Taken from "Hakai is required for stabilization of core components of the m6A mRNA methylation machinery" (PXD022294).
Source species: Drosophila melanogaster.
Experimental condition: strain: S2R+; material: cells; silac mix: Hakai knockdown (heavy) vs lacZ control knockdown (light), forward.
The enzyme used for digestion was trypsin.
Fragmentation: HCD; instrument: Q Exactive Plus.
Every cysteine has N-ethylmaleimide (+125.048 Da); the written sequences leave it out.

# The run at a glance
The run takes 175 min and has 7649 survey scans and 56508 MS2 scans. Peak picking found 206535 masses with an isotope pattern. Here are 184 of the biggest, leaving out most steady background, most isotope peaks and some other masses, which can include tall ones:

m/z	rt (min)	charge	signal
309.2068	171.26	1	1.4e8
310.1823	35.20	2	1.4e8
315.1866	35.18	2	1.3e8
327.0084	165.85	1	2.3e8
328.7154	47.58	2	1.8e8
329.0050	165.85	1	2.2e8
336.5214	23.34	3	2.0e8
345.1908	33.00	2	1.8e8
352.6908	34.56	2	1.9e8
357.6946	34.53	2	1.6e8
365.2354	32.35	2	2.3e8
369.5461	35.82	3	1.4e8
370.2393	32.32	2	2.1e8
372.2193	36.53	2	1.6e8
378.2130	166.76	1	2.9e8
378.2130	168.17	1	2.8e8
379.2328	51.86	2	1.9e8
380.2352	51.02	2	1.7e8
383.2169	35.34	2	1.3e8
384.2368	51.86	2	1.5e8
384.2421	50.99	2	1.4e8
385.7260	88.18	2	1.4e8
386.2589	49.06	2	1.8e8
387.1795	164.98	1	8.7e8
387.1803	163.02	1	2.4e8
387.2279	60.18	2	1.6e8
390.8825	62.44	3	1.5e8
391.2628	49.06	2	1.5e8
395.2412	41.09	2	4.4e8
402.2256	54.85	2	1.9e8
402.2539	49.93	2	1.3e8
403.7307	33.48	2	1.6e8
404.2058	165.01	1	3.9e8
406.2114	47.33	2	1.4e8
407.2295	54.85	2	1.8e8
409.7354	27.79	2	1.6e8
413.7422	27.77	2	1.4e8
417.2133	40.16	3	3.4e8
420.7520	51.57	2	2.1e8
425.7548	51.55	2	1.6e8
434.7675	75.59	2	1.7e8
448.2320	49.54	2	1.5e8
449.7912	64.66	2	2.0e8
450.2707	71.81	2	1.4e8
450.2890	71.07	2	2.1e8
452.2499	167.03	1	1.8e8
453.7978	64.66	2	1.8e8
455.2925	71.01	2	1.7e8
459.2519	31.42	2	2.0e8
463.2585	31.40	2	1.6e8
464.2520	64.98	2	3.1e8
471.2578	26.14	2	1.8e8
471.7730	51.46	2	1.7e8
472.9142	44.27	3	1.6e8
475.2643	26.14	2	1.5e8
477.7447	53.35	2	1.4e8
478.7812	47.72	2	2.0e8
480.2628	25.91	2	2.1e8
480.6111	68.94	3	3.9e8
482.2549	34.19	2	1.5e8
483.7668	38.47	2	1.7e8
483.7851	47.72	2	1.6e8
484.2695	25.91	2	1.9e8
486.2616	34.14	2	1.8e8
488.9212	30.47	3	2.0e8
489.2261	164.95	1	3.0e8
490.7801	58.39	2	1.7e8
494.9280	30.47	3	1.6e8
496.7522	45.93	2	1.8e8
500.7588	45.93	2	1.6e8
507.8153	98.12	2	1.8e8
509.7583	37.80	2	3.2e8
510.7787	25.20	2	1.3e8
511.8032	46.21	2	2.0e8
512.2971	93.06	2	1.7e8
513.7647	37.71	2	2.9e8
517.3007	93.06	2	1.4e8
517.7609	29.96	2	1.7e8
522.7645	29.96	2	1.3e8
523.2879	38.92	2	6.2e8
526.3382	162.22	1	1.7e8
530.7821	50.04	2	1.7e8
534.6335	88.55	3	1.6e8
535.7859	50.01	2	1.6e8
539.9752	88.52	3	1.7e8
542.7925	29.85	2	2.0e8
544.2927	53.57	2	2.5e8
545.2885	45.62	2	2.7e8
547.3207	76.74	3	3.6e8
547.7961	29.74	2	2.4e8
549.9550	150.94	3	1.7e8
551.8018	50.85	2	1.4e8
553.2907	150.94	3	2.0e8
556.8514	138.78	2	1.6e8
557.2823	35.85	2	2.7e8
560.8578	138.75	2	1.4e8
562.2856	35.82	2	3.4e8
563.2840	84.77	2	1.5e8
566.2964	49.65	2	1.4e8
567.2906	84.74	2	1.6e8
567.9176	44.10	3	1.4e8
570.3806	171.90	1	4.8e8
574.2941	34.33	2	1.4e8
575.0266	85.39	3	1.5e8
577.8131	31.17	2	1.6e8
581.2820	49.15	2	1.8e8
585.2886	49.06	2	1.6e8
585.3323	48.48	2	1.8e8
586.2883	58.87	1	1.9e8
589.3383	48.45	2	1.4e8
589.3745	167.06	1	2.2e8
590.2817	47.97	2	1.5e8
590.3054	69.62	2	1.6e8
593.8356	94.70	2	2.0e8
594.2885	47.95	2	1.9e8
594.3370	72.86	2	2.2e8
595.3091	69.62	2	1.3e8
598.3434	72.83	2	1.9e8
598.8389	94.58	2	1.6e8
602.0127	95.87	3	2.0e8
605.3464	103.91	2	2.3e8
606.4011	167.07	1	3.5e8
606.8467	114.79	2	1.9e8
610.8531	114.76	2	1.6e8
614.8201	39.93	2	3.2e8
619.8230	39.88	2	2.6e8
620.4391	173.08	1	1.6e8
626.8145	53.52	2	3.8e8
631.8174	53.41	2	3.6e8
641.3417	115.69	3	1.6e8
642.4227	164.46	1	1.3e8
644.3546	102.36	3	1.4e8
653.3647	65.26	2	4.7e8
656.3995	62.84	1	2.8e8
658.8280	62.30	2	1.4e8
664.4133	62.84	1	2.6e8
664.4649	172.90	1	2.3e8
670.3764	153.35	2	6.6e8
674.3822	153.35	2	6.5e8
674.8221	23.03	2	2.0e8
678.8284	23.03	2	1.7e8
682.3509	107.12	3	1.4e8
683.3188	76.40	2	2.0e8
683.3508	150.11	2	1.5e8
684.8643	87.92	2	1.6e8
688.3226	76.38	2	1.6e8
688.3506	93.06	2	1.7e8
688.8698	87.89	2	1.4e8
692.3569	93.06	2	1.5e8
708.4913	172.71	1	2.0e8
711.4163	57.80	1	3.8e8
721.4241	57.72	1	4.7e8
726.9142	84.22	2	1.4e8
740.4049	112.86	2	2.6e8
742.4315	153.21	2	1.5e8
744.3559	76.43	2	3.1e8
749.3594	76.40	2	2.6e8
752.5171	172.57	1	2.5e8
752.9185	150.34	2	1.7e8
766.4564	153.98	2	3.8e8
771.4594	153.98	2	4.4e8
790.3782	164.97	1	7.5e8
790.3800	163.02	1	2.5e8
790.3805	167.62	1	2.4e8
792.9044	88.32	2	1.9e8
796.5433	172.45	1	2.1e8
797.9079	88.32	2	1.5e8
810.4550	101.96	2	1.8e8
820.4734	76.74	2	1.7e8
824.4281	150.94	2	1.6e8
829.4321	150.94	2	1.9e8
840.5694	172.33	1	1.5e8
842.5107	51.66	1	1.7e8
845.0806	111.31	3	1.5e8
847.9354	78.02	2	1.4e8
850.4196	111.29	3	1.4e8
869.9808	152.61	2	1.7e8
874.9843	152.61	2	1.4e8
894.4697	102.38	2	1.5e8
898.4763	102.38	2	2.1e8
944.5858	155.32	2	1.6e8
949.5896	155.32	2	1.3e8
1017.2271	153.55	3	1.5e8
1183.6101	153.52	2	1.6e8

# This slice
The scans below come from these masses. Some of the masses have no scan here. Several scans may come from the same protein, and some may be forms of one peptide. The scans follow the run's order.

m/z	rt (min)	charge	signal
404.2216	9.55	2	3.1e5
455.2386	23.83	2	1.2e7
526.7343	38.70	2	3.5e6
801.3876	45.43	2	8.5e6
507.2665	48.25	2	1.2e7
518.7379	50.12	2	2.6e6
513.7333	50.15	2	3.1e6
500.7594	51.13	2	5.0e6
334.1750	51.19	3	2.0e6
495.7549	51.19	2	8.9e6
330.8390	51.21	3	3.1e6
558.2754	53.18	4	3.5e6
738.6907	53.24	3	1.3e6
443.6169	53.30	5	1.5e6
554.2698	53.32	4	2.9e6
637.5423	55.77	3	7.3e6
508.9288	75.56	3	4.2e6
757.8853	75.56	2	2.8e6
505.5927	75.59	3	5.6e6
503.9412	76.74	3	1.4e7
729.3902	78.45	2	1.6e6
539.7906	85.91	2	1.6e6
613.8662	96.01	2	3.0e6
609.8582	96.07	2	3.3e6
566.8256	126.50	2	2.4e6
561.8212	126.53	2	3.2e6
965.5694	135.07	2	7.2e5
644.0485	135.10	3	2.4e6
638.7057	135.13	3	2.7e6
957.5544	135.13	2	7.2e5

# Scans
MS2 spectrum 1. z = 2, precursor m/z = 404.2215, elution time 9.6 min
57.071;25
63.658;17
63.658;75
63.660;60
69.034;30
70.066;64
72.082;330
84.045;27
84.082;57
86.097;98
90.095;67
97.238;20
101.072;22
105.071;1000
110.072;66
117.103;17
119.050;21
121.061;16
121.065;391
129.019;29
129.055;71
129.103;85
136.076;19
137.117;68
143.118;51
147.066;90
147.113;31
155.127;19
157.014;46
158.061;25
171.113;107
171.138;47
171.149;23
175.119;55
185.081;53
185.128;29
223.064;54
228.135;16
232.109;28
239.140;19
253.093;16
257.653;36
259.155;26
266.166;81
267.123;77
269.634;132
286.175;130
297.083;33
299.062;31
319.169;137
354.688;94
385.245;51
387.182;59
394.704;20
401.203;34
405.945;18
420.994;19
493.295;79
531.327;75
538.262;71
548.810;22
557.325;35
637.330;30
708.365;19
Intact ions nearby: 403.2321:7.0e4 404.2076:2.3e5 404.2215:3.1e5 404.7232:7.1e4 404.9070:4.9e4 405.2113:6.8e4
Candidates:
1. VAVHDTR(+10.01), probability 99%
Interpreted peaks: 185.13 [y1], 286.18 [y2], 401.20 [y3], 538.26 [y4], 269.63 [y4++], 637.33 [y5], 319.17 [y5++], 708.37 [y6], 354.69 [y6++], 171.11 [b2], 143.12 [a2], 72.08 [V immonium], 110.07 [H immonium]

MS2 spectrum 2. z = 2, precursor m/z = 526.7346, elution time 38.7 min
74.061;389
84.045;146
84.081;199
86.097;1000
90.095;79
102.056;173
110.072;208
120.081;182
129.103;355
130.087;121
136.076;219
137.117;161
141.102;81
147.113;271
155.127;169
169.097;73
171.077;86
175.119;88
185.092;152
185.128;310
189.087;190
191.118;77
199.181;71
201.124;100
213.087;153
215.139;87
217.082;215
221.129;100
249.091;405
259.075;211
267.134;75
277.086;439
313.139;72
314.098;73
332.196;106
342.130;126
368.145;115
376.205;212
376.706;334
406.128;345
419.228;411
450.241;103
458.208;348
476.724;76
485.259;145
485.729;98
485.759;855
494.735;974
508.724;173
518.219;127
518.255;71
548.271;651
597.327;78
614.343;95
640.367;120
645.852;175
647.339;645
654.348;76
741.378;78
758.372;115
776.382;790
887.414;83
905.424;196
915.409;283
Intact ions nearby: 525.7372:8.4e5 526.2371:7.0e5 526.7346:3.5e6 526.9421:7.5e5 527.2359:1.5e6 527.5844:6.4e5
Candidates:
1. M(+15.99)EEVESFR(+10.01), probability 99%
Interpreted peaks: 185.13 [y1], 332.20 [y2], 419.23 [y3], 548.27 [y4], 647.34 [y5], 776.38 [y6], 905.42 [y7], 277.09 [b2], 406.13 [b3], 758.37 [y6-H2O], 887.41 [y7-H2O], 213.09 [b2-CH4SO], 259.08 [b2-H2O], 342.13 [b3-CH4SO], 249.09 [a2], 494.74 [parent-CH4SO++], 518.22 [parent-NH3++], 84.05 [E-H2O immonium], 102.06 [E immonium], 120.08 [F immonium]

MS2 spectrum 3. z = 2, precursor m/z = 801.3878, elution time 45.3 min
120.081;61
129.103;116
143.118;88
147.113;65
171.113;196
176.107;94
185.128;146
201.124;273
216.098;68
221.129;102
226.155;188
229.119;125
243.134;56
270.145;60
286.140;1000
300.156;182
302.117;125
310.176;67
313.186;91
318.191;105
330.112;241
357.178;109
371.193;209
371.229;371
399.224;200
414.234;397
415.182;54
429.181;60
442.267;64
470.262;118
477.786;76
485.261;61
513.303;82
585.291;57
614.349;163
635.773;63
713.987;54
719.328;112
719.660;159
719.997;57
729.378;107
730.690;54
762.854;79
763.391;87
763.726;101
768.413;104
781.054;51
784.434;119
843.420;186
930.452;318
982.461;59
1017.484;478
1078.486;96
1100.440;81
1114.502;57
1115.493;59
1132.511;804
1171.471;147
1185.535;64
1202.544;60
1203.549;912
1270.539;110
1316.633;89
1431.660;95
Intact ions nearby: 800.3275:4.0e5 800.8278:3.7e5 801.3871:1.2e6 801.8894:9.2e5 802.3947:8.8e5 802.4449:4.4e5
Candidates:
1. VADIADSSNDTVTQR(+10.01), probability 99%
Interpreted peaks: 185.13 [y1], 313.19 [y2], 414.23 [y3], 513.30 [y4], 614.35 [y5], 729.38 [y6], 843.42 [y7], 930.45 [y8], 1017.48 [y9], 1132.51 [y10], 1203.55 [y11], 1316.63 [y12], 1431.66 [y13], 171.11 [b2], 286.14 [b3], 399.22 [b4], 470.26 [b5], 585.29 [b6], 1114.50 [y10-H2O], 1115.49 [y10-NH3], 1185.54 [y11-H2O], 143.12 [a2], 371.23 [a4], 442.27 [a5], 201.12 [internal-TV], 229.12 [internal-DI], 300.16 [internal-ADI], 371.19 [internal-ADIA], 415.18 [internal-DIAD]

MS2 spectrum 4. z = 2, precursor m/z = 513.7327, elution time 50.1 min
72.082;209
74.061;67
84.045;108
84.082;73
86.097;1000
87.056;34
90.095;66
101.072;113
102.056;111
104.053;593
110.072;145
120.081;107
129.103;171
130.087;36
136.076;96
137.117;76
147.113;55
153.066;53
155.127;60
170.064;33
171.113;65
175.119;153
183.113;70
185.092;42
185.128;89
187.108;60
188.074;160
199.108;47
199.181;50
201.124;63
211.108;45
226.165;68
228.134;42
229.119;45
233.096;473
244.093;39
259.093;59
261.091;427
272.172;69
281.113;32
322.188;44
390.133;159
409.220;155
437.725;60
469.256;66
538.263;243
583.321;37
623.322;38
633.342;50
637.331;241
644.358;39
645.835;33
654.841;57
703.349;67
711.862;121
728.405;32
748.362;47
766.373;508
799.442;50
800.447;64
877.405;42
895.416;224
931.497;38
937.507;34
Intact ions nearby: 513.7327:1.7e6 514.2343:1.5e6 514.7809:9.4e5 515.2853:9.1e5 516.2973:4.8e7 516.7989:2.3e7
Candidates:
1. MEEVESFR, probability 99%
Interpreted peaks: 175.12 [y1], 322.19 [y2], 409.22 [y3], 538.26 [y4], 637.33 [y5], 766.37 [y6], 895.42 [y7], 261.09 [b2], 390.13 [b3], 748.36 [y6-H2O], 877.41 [y7-H2O], 233.10 [a2], 201.12 [internal-EV-CO], 211.11 [internal-EV-H2O], 229.12 [internal-EV], 259.09 [internal-EE], 72.08 [V immonium], 84.05 [E-H2O immonium], 102.06 [E immonium], 104.05 [M immonium], 120.08 [F immonium]

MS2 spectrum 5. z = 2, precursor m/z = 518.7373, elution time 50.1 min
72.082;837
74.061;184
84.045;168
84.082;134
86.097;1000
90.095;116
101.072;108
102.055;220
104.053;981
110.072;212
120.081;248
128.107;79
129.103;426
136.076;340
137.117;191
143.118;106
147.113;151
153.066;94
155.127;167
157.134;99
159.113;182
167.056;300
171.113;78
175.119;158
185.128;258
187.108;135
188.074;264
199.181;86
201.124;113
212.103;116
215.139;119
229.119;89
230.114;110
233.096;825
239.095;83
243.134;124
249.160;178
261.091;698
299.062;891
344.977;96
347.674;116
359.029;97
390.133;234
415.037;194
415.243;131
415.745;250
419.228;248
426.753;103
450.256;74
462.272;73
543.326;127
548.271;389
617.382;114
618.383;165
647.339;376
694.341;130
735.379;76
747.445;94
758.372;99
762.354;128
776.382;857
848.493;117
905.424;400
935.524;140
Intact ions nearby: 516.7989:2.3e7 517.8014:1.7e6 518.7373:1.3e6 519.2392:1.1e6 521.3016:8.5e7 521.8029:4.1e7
Relative to scan 4, this peptide measures about 10.01 Da heavier. Recurring here: that scan's b2 and b3. Shifted by that mass: that scan's y1 to 185.13, y3 to 419.23, y4 to 548.27, y5 to 647.34, y6 to 776.38.
Candidates:
1. MEEVESFR(+10.01), probability 99%
Interpreted peaks: 185.13 [y1], 419.23 [y3], 548.27 [y4], 647.34 [y5], 776.38 [y6], 905.42 [y7], 261.09 [b2], 390.13 [b3], 758.37 [y6-H2O], 233.10 [a2], 201.12 [internal-EV-CO], 229.12 [internal-EV], 72.08 [V immonium], 84.05 [E-H2O immonium], 102.06 [E immonium], 104.05 [M immonium], 120.08 [F immonium]

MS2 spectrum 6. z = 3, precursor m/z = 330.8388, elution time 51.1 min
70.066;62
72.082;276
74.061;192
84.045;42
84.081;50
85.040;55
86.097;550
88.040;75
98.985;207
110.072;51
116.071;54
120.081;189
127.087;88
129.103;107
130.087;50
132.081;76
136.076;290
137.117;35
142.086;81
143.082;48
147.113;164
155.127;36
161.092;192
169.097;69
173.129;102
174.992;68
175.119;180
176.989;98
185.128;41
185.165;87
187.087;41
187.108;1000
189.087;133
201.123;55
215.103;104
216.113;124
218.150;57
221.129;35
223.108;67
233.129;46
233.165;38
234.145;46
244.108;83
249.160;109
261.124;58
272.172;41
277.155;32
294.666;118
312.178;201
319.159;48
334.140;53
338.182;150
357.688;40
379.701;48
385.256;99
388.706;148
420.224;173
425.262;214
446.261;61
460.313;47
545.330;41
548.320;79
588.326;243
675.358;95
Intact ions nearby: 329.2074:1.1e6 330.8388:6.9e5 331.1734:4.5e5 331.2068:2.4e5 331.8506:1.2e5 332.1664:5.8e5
Candidates:
1. DVTSYIHR, probability 99%
Interpreted peaks: 175.12 [y1], 312.18 [y2], 425.26 [y3], 588.33 [y4], 294.67 [y4++], 675.36 [y5], 338.18 [y5++], 388.71 [y6++], 215.10 [b2], 379.70 [y6-H2O++], 88.04 [a1], 187.11 [a2], 161.09 [internal-TS-CO], 173.13 [internal-VT-CO], 189.09 [internal-TS], 201.12 [internal-VT], 249.16 [internal-YI-CO], 277.16 [internal-YI], 72.08 [V immonium], 74.06 [T immonium], 86.10 [L/I immonium], 110.07 [H immonium], 136.08 [Y immonium]

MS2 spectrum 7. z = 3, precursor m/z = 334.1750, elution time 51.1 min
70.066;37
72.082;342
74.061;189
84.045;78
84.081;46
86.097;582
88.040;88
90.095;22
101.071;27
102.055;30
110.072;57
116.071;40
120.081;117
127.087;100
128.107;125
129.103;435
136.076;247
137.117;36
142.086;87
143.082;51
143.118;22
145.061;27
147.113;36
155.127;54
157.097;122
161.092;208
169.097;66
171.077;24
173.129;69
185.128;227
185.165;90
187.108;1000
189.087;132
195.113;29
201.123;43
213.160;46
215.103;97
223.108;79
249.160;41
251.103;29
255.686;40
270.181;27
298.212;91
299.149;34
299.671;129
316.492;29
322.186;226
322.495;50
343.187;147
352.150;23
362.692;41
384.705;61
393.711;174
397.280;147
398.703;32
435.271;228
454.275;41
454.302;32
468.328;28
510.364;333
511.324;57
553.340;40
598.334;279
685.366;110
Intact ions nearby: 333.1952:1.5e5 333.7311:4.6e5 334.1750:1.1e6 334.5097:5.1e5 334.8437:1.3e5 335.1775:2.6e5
Relative to scan 6, this peptide measures about 10.01 Da heavier. Shared peaks include scan 6's b2. Shifted by that mass, divided by the ion's charge: scan 6's y1 to 185.13, y2 to 322.19, y3 to 435.27, y4 to 598.33, y4++ to 299.67.
Candidates:
1. DVTSYIHR(+10.01), probability 99%
Interpreted peaks: 185.13 [y1], 322.19 [y2], 435.27 [y3], 598.33 [y4], 299.67 [y4++], 685.37 [y5], 343.19 [y5++], 393.71 [y6++], 215.10 [b2], 384.71 [y6-H2O++], 88.04 [a1], 187.11 [a2], 161.09 [internal-TS-CO], 171.08 [internal-TS-H2O], 173.13 [internal-VT-CO], 189.09 [internal-TS], 201.12 [internal-VT], 223.11 [internal-SY-CO], 251.10 [internal-SY], 352.15 [internal-TSY], 72.08 [V immonium], 74.06 [T immonium], 86.10 [L/I immonium], 110.07 [H immonium], 136.08 [Y immonium]

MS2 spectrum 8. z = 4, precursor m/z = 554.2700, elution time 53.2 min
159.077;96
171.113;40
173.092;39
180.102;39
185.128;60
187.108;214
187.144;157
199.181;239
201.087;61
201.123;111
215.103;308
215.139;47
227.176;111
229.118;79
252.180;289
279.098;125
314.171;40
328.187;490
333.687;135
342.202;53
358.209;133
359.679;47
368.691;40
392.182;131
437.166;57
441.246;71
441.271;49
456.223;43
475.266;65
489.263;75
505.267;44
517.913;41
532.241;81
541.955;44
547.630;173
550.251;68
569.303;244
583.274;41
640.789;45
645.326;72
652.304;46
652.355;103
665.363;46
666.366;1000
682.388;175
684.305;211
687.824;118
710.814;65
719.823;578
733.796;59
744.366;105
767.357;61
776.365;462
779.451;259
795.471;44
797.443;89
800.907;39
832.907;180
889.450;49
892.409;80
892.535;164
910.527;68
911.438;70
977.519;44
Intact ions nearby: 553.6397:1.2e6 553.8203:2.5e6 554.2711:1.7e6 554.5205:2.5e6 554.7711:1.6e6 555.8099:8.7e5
Candidates:
1. GTYDIIIASDEHHM(+15.99)EKPGGK, probability 90%
Interpreted peaks: 358.21 [y4], 583.27 [y10++], 640.79 [y11++], 684.31 [y12++], 719.82 [y13++], 776.37 [y14++], 517.91 [y14+++], 832.91 [y15++], 889.45 [y16++], 159.08 [b2], 437.17 [b4], 550.25 [b5], 187.11 [y2-NH3], 744.37 [y7-H2O], 652.30 [y12-CH4SO++], 687.82 [y13-CH4SO++], 710.81 [y13-H2O++], 767.36 [y14-H2O++], 800.91 [y15-CH4SO++], 532.24 [b5-H2O], 645.33 [b6-H2O], 342.20 [internal-DII], 392.18 [internal-YDI], 505.27 [internal-YDII]

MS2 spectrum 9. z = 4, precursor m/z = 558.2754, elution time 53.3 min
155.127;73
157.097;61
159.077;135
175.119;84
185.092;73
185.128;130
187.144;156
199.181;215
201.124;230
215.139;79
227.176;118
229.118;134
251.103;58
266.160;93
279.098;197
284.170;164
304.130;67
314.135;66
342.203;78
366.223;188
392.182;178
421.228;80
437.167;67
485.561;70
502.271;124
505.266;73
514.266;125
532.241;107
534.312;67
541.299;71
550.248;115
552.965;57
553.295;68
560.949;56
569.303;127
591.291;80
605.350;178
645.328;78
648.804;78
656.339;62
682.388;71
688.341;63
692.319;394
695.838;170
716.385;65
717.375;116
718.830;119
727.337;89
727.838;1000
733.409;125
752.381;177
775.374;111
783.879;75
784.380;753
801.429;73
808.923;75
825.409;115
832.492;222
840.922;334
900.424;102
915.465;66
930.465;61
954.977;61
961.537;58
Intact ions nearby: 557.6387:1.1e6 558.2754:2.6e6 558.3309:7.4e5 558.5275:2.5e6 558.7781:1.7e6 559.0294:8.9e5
Against scan 8, this peptide measures about 16.02 Da heavier. Shared peaks include scan 8's b2, b4 and b5. Moved by the same mass, divided by the ion's charge: that scan's y10++ to 591.29, y11++ to 648.80, y12++ to 692.32, y13++ to 727.84, y14++ to 784.38.
Candidates:
1. GTYDIIIASDEHHM(+15.99)EK(+8.01)PGGK(+8.01), probability 98%
Interpreted peaks: 155.13 [y1], 366.22 [y4], 915.47 [y8], 591.29 [y10++], 648.80 [y11++], 692.32 [y12++], 727.84 [y13++], 485.56 [y13+++], 784.38 [y14++], 840.92 [y15++], 560.95 [y15+++], 954.98 [y17++], 159.08 [b2], 437.17 [b4], 550.25 [b5], 695.84 [y13-CH4SO++], 718.83 [y13-H2O++], 752.38 [y14-CH4SO++], 775.37 [y14-H2O++], 808.92 [y15-CH4SO++], 304.13 [b3-H2O], 532.24 [b5-H2O], 645.33 [b6-H2O], 185.13 [internal-IA], 199.18 [internal-II-CO], 201.12 [internal-DI-CO], 227.18 [internal-II], 229.12 [internal-DI], 251.10 [internal-YD-CO], 266.16 [internal-EK(+8.01)], 279.10 [internal-YD], 342.20 [internal-DII], 392.18 [internal-YDI], 505.27 [internal-YDII]

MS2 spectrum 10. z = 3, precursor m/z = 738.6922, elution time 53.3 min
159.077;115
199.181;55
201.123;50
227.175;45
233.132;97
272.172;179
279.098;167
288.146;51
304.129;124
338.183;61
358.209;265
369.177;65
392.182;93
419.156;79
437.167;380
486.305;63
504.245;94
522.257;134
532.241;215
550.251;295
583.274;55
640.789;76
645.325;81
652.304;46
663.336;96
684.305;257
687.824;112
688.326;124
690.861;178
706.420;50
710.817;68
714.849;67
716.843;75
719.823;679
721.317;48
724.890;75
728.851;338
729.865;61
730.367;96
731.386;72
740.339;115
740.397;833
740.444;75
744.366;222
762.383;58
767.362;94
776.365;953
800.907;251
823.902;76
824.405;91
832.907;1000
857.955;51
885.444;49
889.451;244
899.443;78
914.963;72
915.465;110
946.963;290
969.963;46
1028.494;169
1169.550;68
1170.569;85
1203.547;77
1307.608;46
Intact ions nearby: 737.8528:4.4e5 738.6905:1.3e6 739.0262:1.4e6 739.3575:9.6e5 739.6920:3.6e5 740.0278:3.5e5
The same neutral mass as scan 8, at another charge and at about the same time. Recurring here: that scan's y4, y10++, y11++, y12++, y13++, y14++, y15++ and y16++.
Candidates:
1. GTYDIIIASDEHHM(+15.99)EKPGGK, probability 99%
Interpreted peaks: 358.21 [y4], 486.31 [y5], 762.38 [y7], 899.44 [y8], 583.27 [y10++], 640.79 [y11++], 684.31 [y12++], 719.82 [y13++], 776.37 [y14++], 832.91 [y15++], 889.45 [y16++], 946.96 [y17++], 1028.49 [y18++], 159.08 [b2], 437.17 [b4], 550.25 [b5], 663.34 [b6], 744.37 [y7-H2O], 652.30 [y12-CH4SO++], 687.82 [y13-CH4SO++], 710.82 [y13-H2O++], 767.36 [y14-H2O++], 800.91 [y15-CH4SO++], 823.90 [y15-H2O++], 914.96 [y17-CH4SO++], 304.13 [b3-H2O], 419.16 [b4-H2O], 532.24 [b5-H2O], 645.33 [b6-H2O], 522.26 [a5], 199.18 [internal-II-CO], 227.18 [internal-II], 279.10 [internal-YD], 392.18 [internal-YDI], 688.33 [y13-CH4SO++ iso1], 824.41 [y15-H2O++ iso1], 915.47 [y17-CH4SO++ iso1]

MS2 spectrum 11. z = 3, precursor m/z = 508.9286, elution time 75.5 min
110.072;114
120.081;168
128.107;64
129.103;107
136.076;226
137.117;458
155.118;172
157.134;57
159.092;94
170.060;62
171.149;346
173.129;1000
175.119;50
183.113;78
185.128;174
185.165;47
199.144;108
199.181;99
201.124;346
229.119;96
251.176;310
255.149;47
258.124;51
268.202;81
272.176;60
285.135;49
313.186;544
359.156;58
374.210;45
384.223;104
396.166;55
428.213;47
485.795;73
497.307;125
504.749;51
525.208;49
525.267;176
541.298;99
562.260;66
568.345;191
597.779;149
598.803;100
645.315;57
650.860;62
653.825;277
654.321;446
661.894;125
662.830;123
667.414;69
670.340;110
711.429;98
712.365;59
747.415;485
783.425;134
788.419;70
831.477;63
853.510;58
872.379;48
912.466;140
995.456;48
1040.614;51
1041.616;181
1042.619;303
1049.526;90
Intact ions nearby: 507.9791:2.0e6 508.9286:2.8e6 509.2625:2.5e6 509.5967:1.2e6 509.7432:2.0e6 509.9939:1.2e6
Candidates:
1. TVQFHELELDQR(+10.01), probability 99%
Interpreted peaks: 185.13 [y1], 313.19 [y2], 428.21 [y3], 541.30 [y4], 670.34 [y5], 783.43 [y6], 912.47 [y7], 1049.53 [y8], 525.27 [y8++], 598.80 [y9++], 662.83 [y10++], 712.37 [y11++], 201.12 [b2], 653.83 [y10-H2O++], 654.32 [y10-NH3++], 183.11 [b2-H2O], 173.13 [a2], 229.12 [internal-LD], 285.14 [internal-FH], 110.07 [H immonium], 120.08 [F immonium]

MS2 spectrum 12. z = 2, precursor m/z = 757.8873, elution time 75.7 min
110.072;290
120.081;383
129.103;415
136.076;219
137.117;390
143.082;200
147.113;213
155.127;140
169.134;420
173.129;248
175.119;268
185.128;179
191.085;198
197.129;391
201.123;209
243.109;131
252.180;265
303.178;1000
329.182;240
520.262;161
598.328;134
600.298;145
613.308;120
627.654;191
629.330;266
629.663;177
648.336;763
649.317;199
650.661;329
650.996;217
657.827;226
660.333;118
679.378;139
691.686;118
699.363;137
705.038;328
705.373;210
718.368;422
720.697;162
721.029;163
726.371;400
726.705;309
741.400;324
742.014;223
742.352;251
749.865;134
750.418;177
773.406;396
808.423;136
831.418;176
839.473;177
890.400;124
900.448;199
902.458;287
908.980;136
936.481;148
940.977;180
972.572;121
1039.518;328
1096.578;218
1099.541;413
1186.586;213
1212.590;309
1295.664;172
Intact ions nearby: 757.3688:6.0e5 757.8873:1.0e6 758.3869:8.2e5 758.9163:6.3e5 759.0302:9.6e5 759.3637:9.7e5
Compared with scan 11, this peptide measures about 10.00 Da lighter. Shared peaks include that scan's b2. Shifted by that mass: that scan's y1 to 175.12, y2 to 303.18, y5 to 660.33, y7 to 902.46, y8 to 1039.52.
Candidates:
1. TVQFHELELDQR, probability 99%
Interpreted peaks: 175.12 [y1], 303.18 [y2], 660.33 [y5], 902.46 [y7], 1039.52 [y8], 520.26 [y8++], 1186.59 [y9], 657.83 [y10++], 201.12 [b2], 329.18 [b3], 613.31 [b5], 742.35 [b6], 1212.59 [b10], 649.32 [y10-NH3++], 173.13 [a2], 110.07 [H immonium], 120.08 [F immonium]
Probably co-isolated: SMPVYQEGYALQK (2+), giving 147.11 [y1], 679.38 [y6], 808.42 [y7], 936.48 [y8], 1099.54 [y9], 1295.66 [y11]

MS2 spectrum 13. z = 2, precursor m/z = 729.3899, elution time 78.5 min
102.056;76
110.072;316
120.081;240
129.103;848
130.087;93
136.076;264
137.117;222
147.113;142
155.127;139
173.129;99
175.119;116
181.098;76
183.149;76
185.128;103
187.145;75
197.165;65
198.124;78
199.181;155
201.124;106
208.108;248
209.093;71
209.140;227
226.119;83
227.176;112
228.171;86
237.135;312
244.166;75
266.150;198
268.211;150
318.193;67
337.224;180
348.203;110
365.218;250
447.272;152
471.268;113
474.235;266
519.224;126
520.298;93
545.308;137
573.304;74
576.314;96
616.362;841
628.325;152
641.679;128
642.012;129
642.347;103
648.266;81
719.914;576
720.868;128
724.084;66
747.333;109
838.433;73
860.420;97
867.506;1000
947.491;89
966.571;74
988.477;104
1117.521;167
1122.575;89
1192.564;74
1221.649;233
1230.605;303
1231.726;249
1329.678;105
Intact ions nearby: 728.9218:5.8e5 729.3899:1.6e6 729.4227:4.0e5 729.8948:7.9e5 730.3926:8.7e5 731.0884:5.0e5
Candidates:
1. KVIEQLVESCGK, probability 90%
Interpreted peaks: 147.11 [y1], 519.22 [y4], 648.27 [y5], 747.33 [y6], 860.42 [y7], 988.48 [y8], 1117.52 [y9], 1230.61 [y10], 1329.68 [y11], 228.17 [b2], 129.10 [y1-H2O], 130.09 [y1-NH3], 720.87 [parent-NH3++], 102.06 [E immonium]

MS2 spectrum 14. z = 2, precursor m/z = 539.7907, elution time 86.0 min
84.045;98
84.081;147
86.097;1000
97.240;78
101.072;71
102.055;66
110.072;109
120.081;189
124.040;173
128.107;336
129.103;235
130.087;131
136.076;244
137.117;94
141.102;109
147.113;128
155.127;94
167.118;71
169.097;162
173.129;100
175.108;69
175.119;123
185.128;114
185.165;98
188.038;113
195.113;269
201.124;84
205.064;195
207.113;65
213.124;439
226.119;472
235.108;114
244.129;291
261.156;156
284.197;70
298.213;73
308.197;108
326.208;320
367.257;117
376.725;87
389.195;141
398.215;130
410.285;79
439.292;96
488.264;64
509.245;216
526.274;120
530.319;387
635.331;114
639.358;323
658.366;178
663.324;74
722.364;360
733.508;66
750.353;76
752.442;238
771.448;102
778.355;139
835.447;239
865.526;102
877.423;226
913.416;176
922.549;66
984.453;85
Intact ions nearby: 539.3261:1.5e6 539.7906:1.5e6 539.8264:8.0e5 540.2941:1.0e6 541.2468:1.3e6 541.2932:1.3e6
Candidates:
1. GSVLSFVSM(+15.99)K(+8.01), probability 99%
Interpreted peaks: 155.13 [y1], 389.20 [y3], 488.26 [y4], 635.33 [y5], 722.36 [y6], 835.45 [y7], 244.13 [b3], 137.12 [y1-H2O], 658.37 [y6-CH4SO], 771.45 [y7-CH4SO], 226.12 [b3-H2O], 86.10 [L/I immonium], 120.08 [F immonium]

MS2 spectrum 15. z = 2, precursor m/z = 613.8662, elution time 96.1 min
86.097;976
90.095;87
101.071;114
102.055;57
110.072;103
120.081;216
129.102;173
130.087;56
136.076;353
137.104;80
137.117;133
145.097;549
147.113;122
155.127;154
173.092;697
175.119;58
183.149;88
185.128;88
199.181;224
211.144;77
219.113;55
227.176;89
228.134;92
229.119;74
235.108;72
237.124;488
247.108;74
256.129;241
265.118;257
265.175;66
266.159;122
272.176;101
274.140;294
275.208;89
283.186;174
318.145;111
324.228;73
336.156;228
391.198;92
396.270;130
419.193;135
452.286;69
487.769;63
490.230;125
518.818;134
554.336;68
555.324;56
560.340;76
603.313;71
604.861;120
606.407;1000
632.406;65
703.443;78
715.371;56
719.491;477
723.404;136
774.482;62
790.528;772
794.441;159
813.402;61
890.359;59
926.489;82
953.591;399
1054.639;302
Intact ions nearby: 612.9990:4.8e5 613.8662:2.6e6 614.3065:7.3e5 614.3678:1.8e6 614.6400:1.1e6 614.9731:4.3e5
Candidates:
1. TATYALPLIQK(+8.01), probability 99%
Interpreted peaks: 155.13 [y1], 283.19 [y2], 396.27 [y3], 606.41 [y5], 719.49 [y6], 790.53 [y7], 953.59 [y8], 1054.64 [y9], 173.09 [b2], 274.14 [b3], 137.12 [y1-H2O], 265.18 [y2-H2O], 266.16 [y2-NH3], 518.82 [y9-H2O++], 554.34 [y10-H2O++], 256.13 [b3-H2O], 419.19 [b4-H2O], 490.23 [b5-H2O], 603.31 [b6-H2O], 145.10 [a2], 604.86 [parent-H2O++], 183.15 [internal-LP-CO], 185.13 [internal-AL], 199.18 [internal-LI-CO], 211.14 [internal-LP], 227.18 [internal-LI], 235.11 [internal-YA], 237.12 [internal-TY-CO], 247.11 [internal-TY-H2O], 265.12 [internal-TY], 318.15 [internal-ATY-H2O], 324.23 [internal-LPL], 336.16 [internal-ATY], 452.29 [internal-PLIQ], 86.10 [L/I immonium], 101.07 [Q immonium], 136.08 [Y immonium]

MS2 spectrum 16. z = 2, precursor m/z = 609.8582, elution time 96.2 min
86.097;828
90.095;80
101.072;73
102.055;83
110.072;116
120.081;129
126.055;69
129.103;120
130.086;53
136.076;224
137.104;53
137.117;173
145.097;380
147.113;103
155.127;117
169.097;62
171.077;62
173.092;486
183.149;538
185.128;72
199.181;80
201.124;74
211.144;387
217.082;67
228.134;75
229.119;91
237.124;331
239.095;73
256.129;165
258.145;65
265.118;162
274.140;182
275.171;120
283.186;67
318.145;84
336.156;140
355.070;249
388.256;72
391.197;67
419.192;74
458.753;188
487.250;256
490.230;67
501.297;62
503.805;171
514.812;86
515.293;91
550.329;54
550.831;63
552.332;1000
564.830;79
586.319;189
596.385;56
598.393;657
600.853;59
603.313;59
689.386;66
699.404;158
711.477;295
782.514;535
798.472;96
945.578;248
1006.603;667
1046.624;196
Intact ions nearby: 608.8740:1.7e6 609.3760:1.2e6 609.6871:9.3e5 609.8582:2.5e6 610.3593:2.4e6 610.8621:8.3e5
Relative to scan 15, the neutral mass is about 8.02 Da lighter. Recurring here: that scan's b2 and b3. Moved by the same mass: that scan's y1 to 147.11, y2 to 275.17, y3 to 388.26, y5 to 598.39, y6 to 711.48.
Candidates:
1. TATYALPLIQK, probability 99%
Interpreted peaks: 147.11 [y1], 275.17 [y2], 388.26 [y3], 598.39 [y5], 711.48 [y6], 782.51 [y7], 945.58 [y8], 1046.62 [y9], 173.09 [b2], 274.14 [b3], 129.10 [y1-H2O], 130.09 [y1-NH3], 258.15 [y2-NH3], 514.81 [y9-H2O++], 550.33 [y10-H2O++], 256.13 [b3-H2O], 419.19 [b4-H2O], 490.23 [b5-H2O], 603.31 [b6-H2O], 145.10 [a2], 600.85 [parent-H2O++], 183.15 [internal-LP-CO], 185.13 [internal-AL], 211.14 [internal-LP], 237.12 [internal-TY-CO], 265.12 [internal-TY], 318.15 [internal-ATY-H2O], 336.16 [internal-ATY], 86.10 [L/I immonium], 101.07 [Q immonium], 136.08 [Y immonium], 550.83 [y10-H2O++ iso1]

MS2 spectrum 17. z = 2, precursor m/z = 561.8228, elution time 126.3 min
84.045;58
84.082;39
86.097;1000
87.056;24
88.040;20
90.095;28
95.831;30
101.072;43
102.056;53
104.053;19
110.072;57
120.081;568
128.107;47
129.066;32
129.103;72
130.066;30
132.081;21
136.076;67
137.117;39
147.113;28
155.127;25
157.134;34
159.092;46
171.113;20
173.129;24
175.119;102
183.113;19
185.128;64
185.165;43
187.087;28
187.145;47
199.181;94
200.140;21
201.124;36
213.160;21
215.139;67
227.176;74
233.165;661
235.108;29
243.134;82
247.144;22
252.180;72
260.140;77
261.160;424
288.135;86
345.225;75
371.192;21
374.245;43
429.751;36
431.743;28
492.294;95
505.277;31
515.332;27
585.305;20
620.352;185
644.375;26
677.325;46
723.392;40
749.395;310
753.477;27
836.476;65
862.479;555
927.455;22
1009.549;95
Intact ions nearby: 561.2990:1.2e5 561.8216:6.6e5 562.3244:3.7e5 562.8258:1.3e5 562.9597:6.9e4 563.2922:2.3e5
Candidates:
1. LFLEQFGIR, probability 99%
Interpreted peaks: 175.12 [y1], 345.23 [y3], 492.29 [y4], 620.35 [y5], 749.40 [y6], 862.48 [y7], 431.74 [y7++], 1009.55 [y8], 505.28 [y8++], 261.16 [b2], 374.25 [b3], 233.17 [a2], 171.11 [internal-GI], 215.14 [internal-LE-CO], 243.13 [internal-LE], 371.19 [internal-LEQ], 84.05 [E-H2O immonium], 86.10 [L/I immonium], 101.07 [Q immonium], 102.06 [E immonium], 120.08 [F immonium]

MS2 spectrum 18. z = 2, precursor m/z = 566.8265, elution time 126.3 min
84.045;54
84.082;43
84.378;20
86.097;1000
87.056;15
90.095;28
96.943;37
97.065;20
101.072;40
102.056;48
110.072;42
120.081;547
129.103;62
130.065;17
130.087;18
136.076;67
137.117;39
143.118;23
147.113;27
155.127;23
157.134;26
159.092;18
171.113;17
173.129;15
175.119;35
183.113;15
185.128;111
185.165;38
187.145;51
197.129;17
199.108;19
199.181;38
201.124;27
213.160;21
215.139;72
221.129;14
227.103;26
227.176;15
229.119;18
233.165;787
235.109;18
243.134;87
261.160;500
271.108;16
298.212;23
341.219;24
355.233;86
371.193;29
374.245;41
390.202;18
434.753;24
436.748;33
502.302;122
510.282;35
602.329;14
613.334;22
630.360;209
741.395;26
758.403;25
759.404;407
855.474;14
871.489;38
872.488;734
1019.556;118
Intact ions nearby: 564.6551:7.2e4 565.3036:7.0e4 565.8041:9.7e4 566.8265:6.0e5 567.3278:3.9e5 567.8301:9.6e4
Compared with scan 17, this peptide measures about 10.01 Da heavier. Shared peaks include scan 17's b2 and b3. Moved by the same mass: that scan's y1 to 185.13, y3 to 355.23, y4 to 502.30, y5 to 630.36, y6 to 759.40.
Candidates:
1. LFLEQFGIR(+10.01), probability 99%
Interpreted peaks: 185.13 [y1], 298.21 [y2], 355.23 [y3], 502.30 [y4], 630.36 [y5], 759.40 [y6], 872.49 [y7], 436.75 [y7++], 1019.56 [y8], 510.28 [y8++], 261.16 [b2], 374.25 [b3], 741.40 [y6-H2O], 613.33 [b5-H2O], 233.17 [a2], 143.12 [internal-GI-CO], 171.11 [internal-GI], 215.14 [internal-LE-CO], 243.13 [internal-LE], 371.19 [internal-LEQ], 390.20 [internal-FLE], 84.05 [E-H2O immonium], 86.10 [L/I immonium], 101.07 [Q immonium], 102.06 [E immonium], 120.08 [F immonium]

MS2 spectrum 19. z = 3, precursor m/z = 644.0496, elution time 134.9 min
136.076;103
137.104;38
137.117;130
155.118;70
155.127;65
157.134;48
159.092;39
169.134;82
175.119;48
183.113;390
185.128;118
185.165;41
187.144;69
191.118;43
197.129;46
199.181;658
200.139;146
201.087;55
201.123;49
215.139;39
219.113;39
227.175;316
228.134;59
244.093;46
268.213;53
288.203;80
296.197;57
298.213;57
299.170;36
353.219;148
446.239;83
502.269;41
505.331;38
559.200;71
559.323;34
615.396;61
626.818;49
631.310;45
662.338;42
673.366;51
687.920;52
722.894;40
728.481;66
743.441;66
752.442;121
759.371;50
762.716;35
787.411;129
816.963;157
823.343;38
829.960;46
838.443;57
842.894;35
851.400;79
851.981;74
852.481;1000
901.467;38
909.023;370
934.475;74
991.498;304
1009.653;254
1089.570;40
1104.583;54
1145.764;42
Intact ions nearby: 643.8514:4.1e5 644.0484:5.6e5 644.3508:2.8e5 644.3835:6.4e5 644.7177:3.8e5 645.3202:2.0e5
Candidates:
1. ILAEENDK(+8.01)PAILYALLK(+8.01), probability 99%
Interpreted peaks: 155.13 [y1], 268.21 [y2], 615.40 [y5], 728.48 [y6], 1009.65 [y9], 505.33 [y9++], 1145.76 [y10], 687.92 [y12++], 752.44 [y13++], 816.96 [y14++], 852.48 [y15++], 909.02 [y16++], 227.18 [b2], 298.21 [b3], 1089.57 [b10], 137.12 [y1-H2O], 743.44 [y13-H2O++], 199.18 [a2], 157.13 [internal-LA-CO], 185.13 [internal-LA], 201.09 [internal-AE], 244.09 [internal-EN], 136.08 [Y immonium]

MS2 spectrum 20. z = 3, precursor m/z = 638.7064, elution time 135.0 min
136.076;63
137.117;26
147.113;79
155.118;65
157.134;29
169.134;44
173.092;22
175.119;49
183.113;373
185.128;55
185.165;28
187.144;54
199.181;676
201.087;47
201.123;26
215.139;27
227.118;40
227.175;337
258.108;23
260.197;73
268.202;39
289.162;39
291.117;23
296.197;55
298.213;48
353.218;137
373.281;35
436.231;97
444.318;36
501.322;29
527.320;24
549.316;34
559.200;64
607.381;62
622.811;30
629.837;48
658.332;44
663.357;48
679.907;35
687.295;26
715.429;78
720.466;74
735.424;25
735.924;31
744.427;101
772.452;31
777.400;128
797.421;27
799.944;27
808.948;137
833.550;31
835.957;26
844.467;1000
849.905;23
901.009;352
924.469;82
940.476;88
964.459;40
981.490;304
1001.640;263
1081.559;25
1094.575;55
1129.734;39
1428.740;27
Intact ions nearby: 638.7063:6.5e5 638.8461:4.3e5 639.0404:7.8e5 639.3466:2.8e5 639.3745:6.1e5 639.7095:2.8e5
Compared with scan 19, this peptide measures about 16.03 Da lighter. Shared peaks include scan 19's b2 and b3. Shifted by that mass, divided by the ion's charge: that scan's y10 to 1129.73, y12++ to 679.91, y13++ to 744.43, y14++ to 808.95, y15++ to 844.47.
Candidates:
1. ILAEENDKPAILYALLK, probability 99%
Interpreted peaks: 147.11 [y1], 260.20 [y2], 373.28 [y3], 187.14 [y3++], 444.32 [y4], 607.38 [y5], 720.47 [y6], 833.55 [y7], 1001.64 [y9], 501.32 [y9++], 1129.73 [y10], 679.91 [y12++], 744.43 [y13++], 808.95 [y14++], 844.47 [y15++], 901.01 [y16++], 227.18 [b2], 298.21 [b3], 1081.56 [b10], 735.42 [y13-H2O++], 799.94 [y14-H2O++], 835.96 [y15-NH3++], 199.18 [a2], 157.13 [internal-LA-CO], 173.09 [internal-AE-CO], 185.13 [internal-LA], 201.09 [internal-AE], 136.08 [Y immonium], 735.92 [y13-H2O++ iso1]

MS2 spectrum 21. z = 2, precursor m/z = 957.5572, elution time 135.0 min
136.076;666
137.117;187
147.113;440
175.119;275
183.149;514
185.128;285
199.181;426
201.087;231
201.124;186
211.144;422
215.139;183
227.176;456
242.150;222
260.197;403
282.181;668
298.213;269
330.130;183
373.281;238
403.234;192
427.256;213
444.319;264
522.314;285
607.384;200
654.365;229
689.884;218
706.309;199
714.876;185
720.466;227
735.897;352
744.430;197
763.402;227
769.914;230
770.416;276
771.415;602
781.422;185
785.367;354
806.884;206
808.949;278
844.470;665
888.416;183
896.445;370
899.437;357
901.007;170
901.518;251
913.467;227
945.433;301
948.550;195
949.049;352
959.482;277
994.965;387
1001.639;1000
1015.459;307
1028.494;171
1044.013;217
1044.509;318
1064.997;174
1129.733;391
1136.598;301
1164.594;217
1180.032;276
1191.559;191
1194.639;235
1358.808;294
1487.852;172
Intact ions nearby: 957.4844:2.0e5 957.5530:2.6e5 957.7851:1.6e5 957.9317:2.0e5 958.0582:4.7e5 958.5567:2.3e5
The same neutral mass as scan 20, at another charge and at about the same time. Recurring here: scan 20's y5, y6, y9, y10, y13++, y14++, y15++ and y16++.
Candidates:
1. ILAEENDKPAILYALLK, probability 99%
Interpreted peaks: 147.11 [y1], 260.20 [y2], 373.28 [y3], 444.32 [y4], 607.38 [y5], 720.47 [y6], 1001.64 [y9], 1129.73 [y10], 1358.81 [y12], 1487.85 [y13], 744.43 [y13++], 808.95 [y14++], 844.47 [y15++], 901.01 [y16++], 227.18 [b2], 298.21 [b3], 427.26 [b4], 785.37 [b7], 913.47 [b8], 1194.64 [b11], 654.37 [b12++], 735.90 [b13++], 771.42 [b14++], 896.45 [b8-NH3], 199.18 [a2], 948.55 [parent-H2O++], 185.13 [internal-LA], 201.09 [internal-AE], 282.18 [internal-PAI], 330.13 [internal-AEE], 136.08 [Y immonium], 949.05 [parent-H2O++ iso1]

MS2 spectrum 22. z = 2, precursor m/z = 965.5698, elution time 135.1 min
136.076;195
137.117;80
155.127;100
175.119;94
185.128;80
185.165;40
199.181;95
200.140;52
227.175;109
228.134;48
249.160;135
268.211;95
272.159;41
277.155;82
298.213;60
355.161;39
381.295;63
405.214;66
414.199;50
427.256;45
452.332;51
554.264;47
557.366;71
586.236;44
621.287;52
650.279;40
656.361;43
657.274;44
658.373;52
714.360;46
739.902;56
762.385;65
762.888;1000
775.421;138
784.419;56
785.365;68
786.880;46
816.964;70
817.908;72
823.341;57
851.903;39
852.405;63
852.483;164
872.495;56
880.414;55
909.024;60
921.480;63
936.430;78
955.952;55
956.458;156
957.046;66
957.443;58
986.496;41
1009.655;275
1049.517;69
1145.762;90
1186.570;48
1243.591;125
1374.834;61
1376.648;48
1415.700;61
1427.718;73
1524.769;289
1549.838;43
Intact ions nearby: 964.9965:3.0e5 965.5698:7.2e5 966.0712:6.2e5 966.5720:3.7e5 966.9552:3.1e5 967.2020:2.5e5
Same neutral mass as scan 19, in a different charge state and at about the same time. Shared peaks include scan 19's b3, y1, y2, y9, y10, y14++, y15++ and y16++.
Candidates:
1. ILAEENDK(+8.01)PAILYALLK(+8.01), probability 99%
Interpreted peaks: 155.13 [y1], 268.21 [y2], 381.30 [y3], 452.33 [y4], 1009.66 [y9], 1145.76 [y10], 1374.83 [y12], 816.96 [y14++], 852.48 [y15++], 909.02 [y16++], 227.18 [b2], 298.21 [b3], 427.26 [b4], 785.37 [b7], 921.48 [b8], 658.37 [b12++], 739.90 [b13++], 1549.84 [b14], 775.42 [b14++], 137.12 [y1-H2O], 199.18 [a2], 957.05 [parent-NH3++], 136.08 [Y immonium]

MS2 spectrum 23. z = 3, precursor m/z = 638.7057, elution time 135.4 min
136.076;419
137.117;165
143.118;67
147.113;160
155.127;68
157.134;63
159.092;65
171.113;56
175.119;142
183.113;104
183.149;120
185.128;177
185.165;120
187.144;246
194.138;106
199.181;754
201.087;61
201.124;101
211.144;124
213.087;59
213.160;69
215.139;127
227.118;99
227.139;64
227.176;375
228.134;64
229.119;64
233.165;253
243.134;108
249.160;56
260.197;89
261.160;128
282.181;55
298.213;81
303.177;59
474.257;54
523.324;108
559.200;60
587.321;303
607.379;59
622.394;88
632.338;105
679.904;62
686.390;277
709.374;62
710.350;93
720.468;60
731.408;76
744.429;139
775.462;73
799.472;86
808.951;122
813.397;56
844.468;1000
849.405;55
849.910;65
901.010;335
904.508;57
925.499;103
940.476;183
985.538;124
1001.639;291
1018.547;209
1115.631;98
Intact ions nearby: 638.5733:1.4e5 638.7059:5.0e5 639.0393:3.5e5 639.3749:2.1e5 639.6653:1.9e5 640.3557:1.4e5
The same precursor as scan 20 and at about the same time. Shared peaks include that scan's y5, y6, y9, y12++, y13++, y14++, y15++ and y16++.
Candidates:
1. ILAEENDKPAILYALLK, probability 99%
Interpreted peaks: 147.11 [y1], 260.20 [y2], 187.14 [y3++], 607.38 [y5], 720.47 [y6], 1001.64 [y9], 679.90 [y12++], 744.43 [y13++], 808.95 [y14++], 844.47 [y15++], 901.01 [y16++], 227.18 [b2], 298.21 [b3], 199.18 [a2], 157.13 [internal-LA-CO], 185.13 [internal-LA], 201.09 [internal-AE], 282.18 [internal-PAI], 136.08 [Y immonium]

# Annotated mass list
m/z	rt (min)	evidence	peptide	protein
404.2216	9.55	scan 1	VAVHDTR(+10.01)	Ddx56
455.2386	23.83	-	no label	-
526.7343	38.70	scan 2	M(+15.99)EEVESFR(+10.01)	Ddx56
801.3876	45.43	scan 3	VADIADSSNDTVTQR(+10.01)	Ddx56
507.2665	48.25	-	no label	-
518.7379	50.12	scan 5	MEEVESFR(+10.01)	Ddx56
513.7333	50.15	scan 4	MEEVESFR	Ddx56
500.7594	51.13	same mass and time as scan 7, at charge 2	DVTSYIHR(+10.01)	Ddx56
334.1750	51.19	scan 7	DVTSYIHR(+10.01)	Ddx56
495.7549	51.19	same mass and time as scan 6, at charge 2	DVTSYIHR	Ddx56
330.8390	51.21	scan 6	DVTSYIHR	Ddx56
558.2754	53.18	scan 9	GTYDIIIASDEHHM(+15.99)EK(+8.01)PGGK(+8.01)	Ddx56
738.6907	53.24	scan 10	GTYDIIIASDEHHM(+15.99)EKPGGK	Ddx56
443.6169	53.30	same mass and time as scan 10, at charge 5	GTYDIIIASDEHHM(+15.99)EKPGGK	Ddx56
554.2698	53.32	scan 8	GTYDIIIASDEHHM(+15.99)EKPGGK	Ddx56
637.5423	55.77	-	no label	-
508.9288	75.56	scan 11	TVQFHELELDQR(+10.01)	Ddx56
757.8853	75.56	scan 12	TVQFHELELDQR	Ddx56
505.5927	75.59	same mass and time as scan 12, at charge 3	TVQFHELELDQR	Ddx56
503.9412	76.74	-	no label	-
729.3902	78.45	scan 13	KVIEQLVESCGK	Ddx56
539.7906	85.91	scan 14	GSVLSFVSM(+15.99)K(+8.01)	Ddx56
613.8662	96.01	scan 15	TATYALPLIQK(+8.01)	Ddx56
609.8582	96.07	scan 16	TATYALPLIQK	Ddx56
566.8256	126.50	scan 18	LFLEQFGIR(+10.01)	Ddx56
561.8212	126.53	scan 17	LFLEQFGIR	Ddx56
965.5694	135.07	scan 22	ILAEENDK(+8.01)PAILYALLK(+8.01)	Ddx56
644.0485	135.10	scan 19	ILAEENDK(+8.01)PAILYALLK(+8.01)	Ddx56
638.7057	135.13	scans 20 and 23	ILAEENDKPAILYALLK	Ddx56
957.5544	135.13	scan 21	ILAEENDKPAILYALLK	Ddx56

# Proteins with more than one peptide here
- Scans 1, 2, 3, 4, 5, 6, 7, 8, 9, 10, 11, 12, 13, 14, 15, 16, 17, 18, 19, 20, 21, 22 and 23: 11 peptides of Probable ATP-dependent RNA helicase DDX56 (Ddx56, Q9VRI0). These scans cover residues 8-19, 60-70, 100-111, 115-129, 237-253, 276-284, 307-326, 363-370, 381-390, 422-429 and 442-448 of its 560 residues.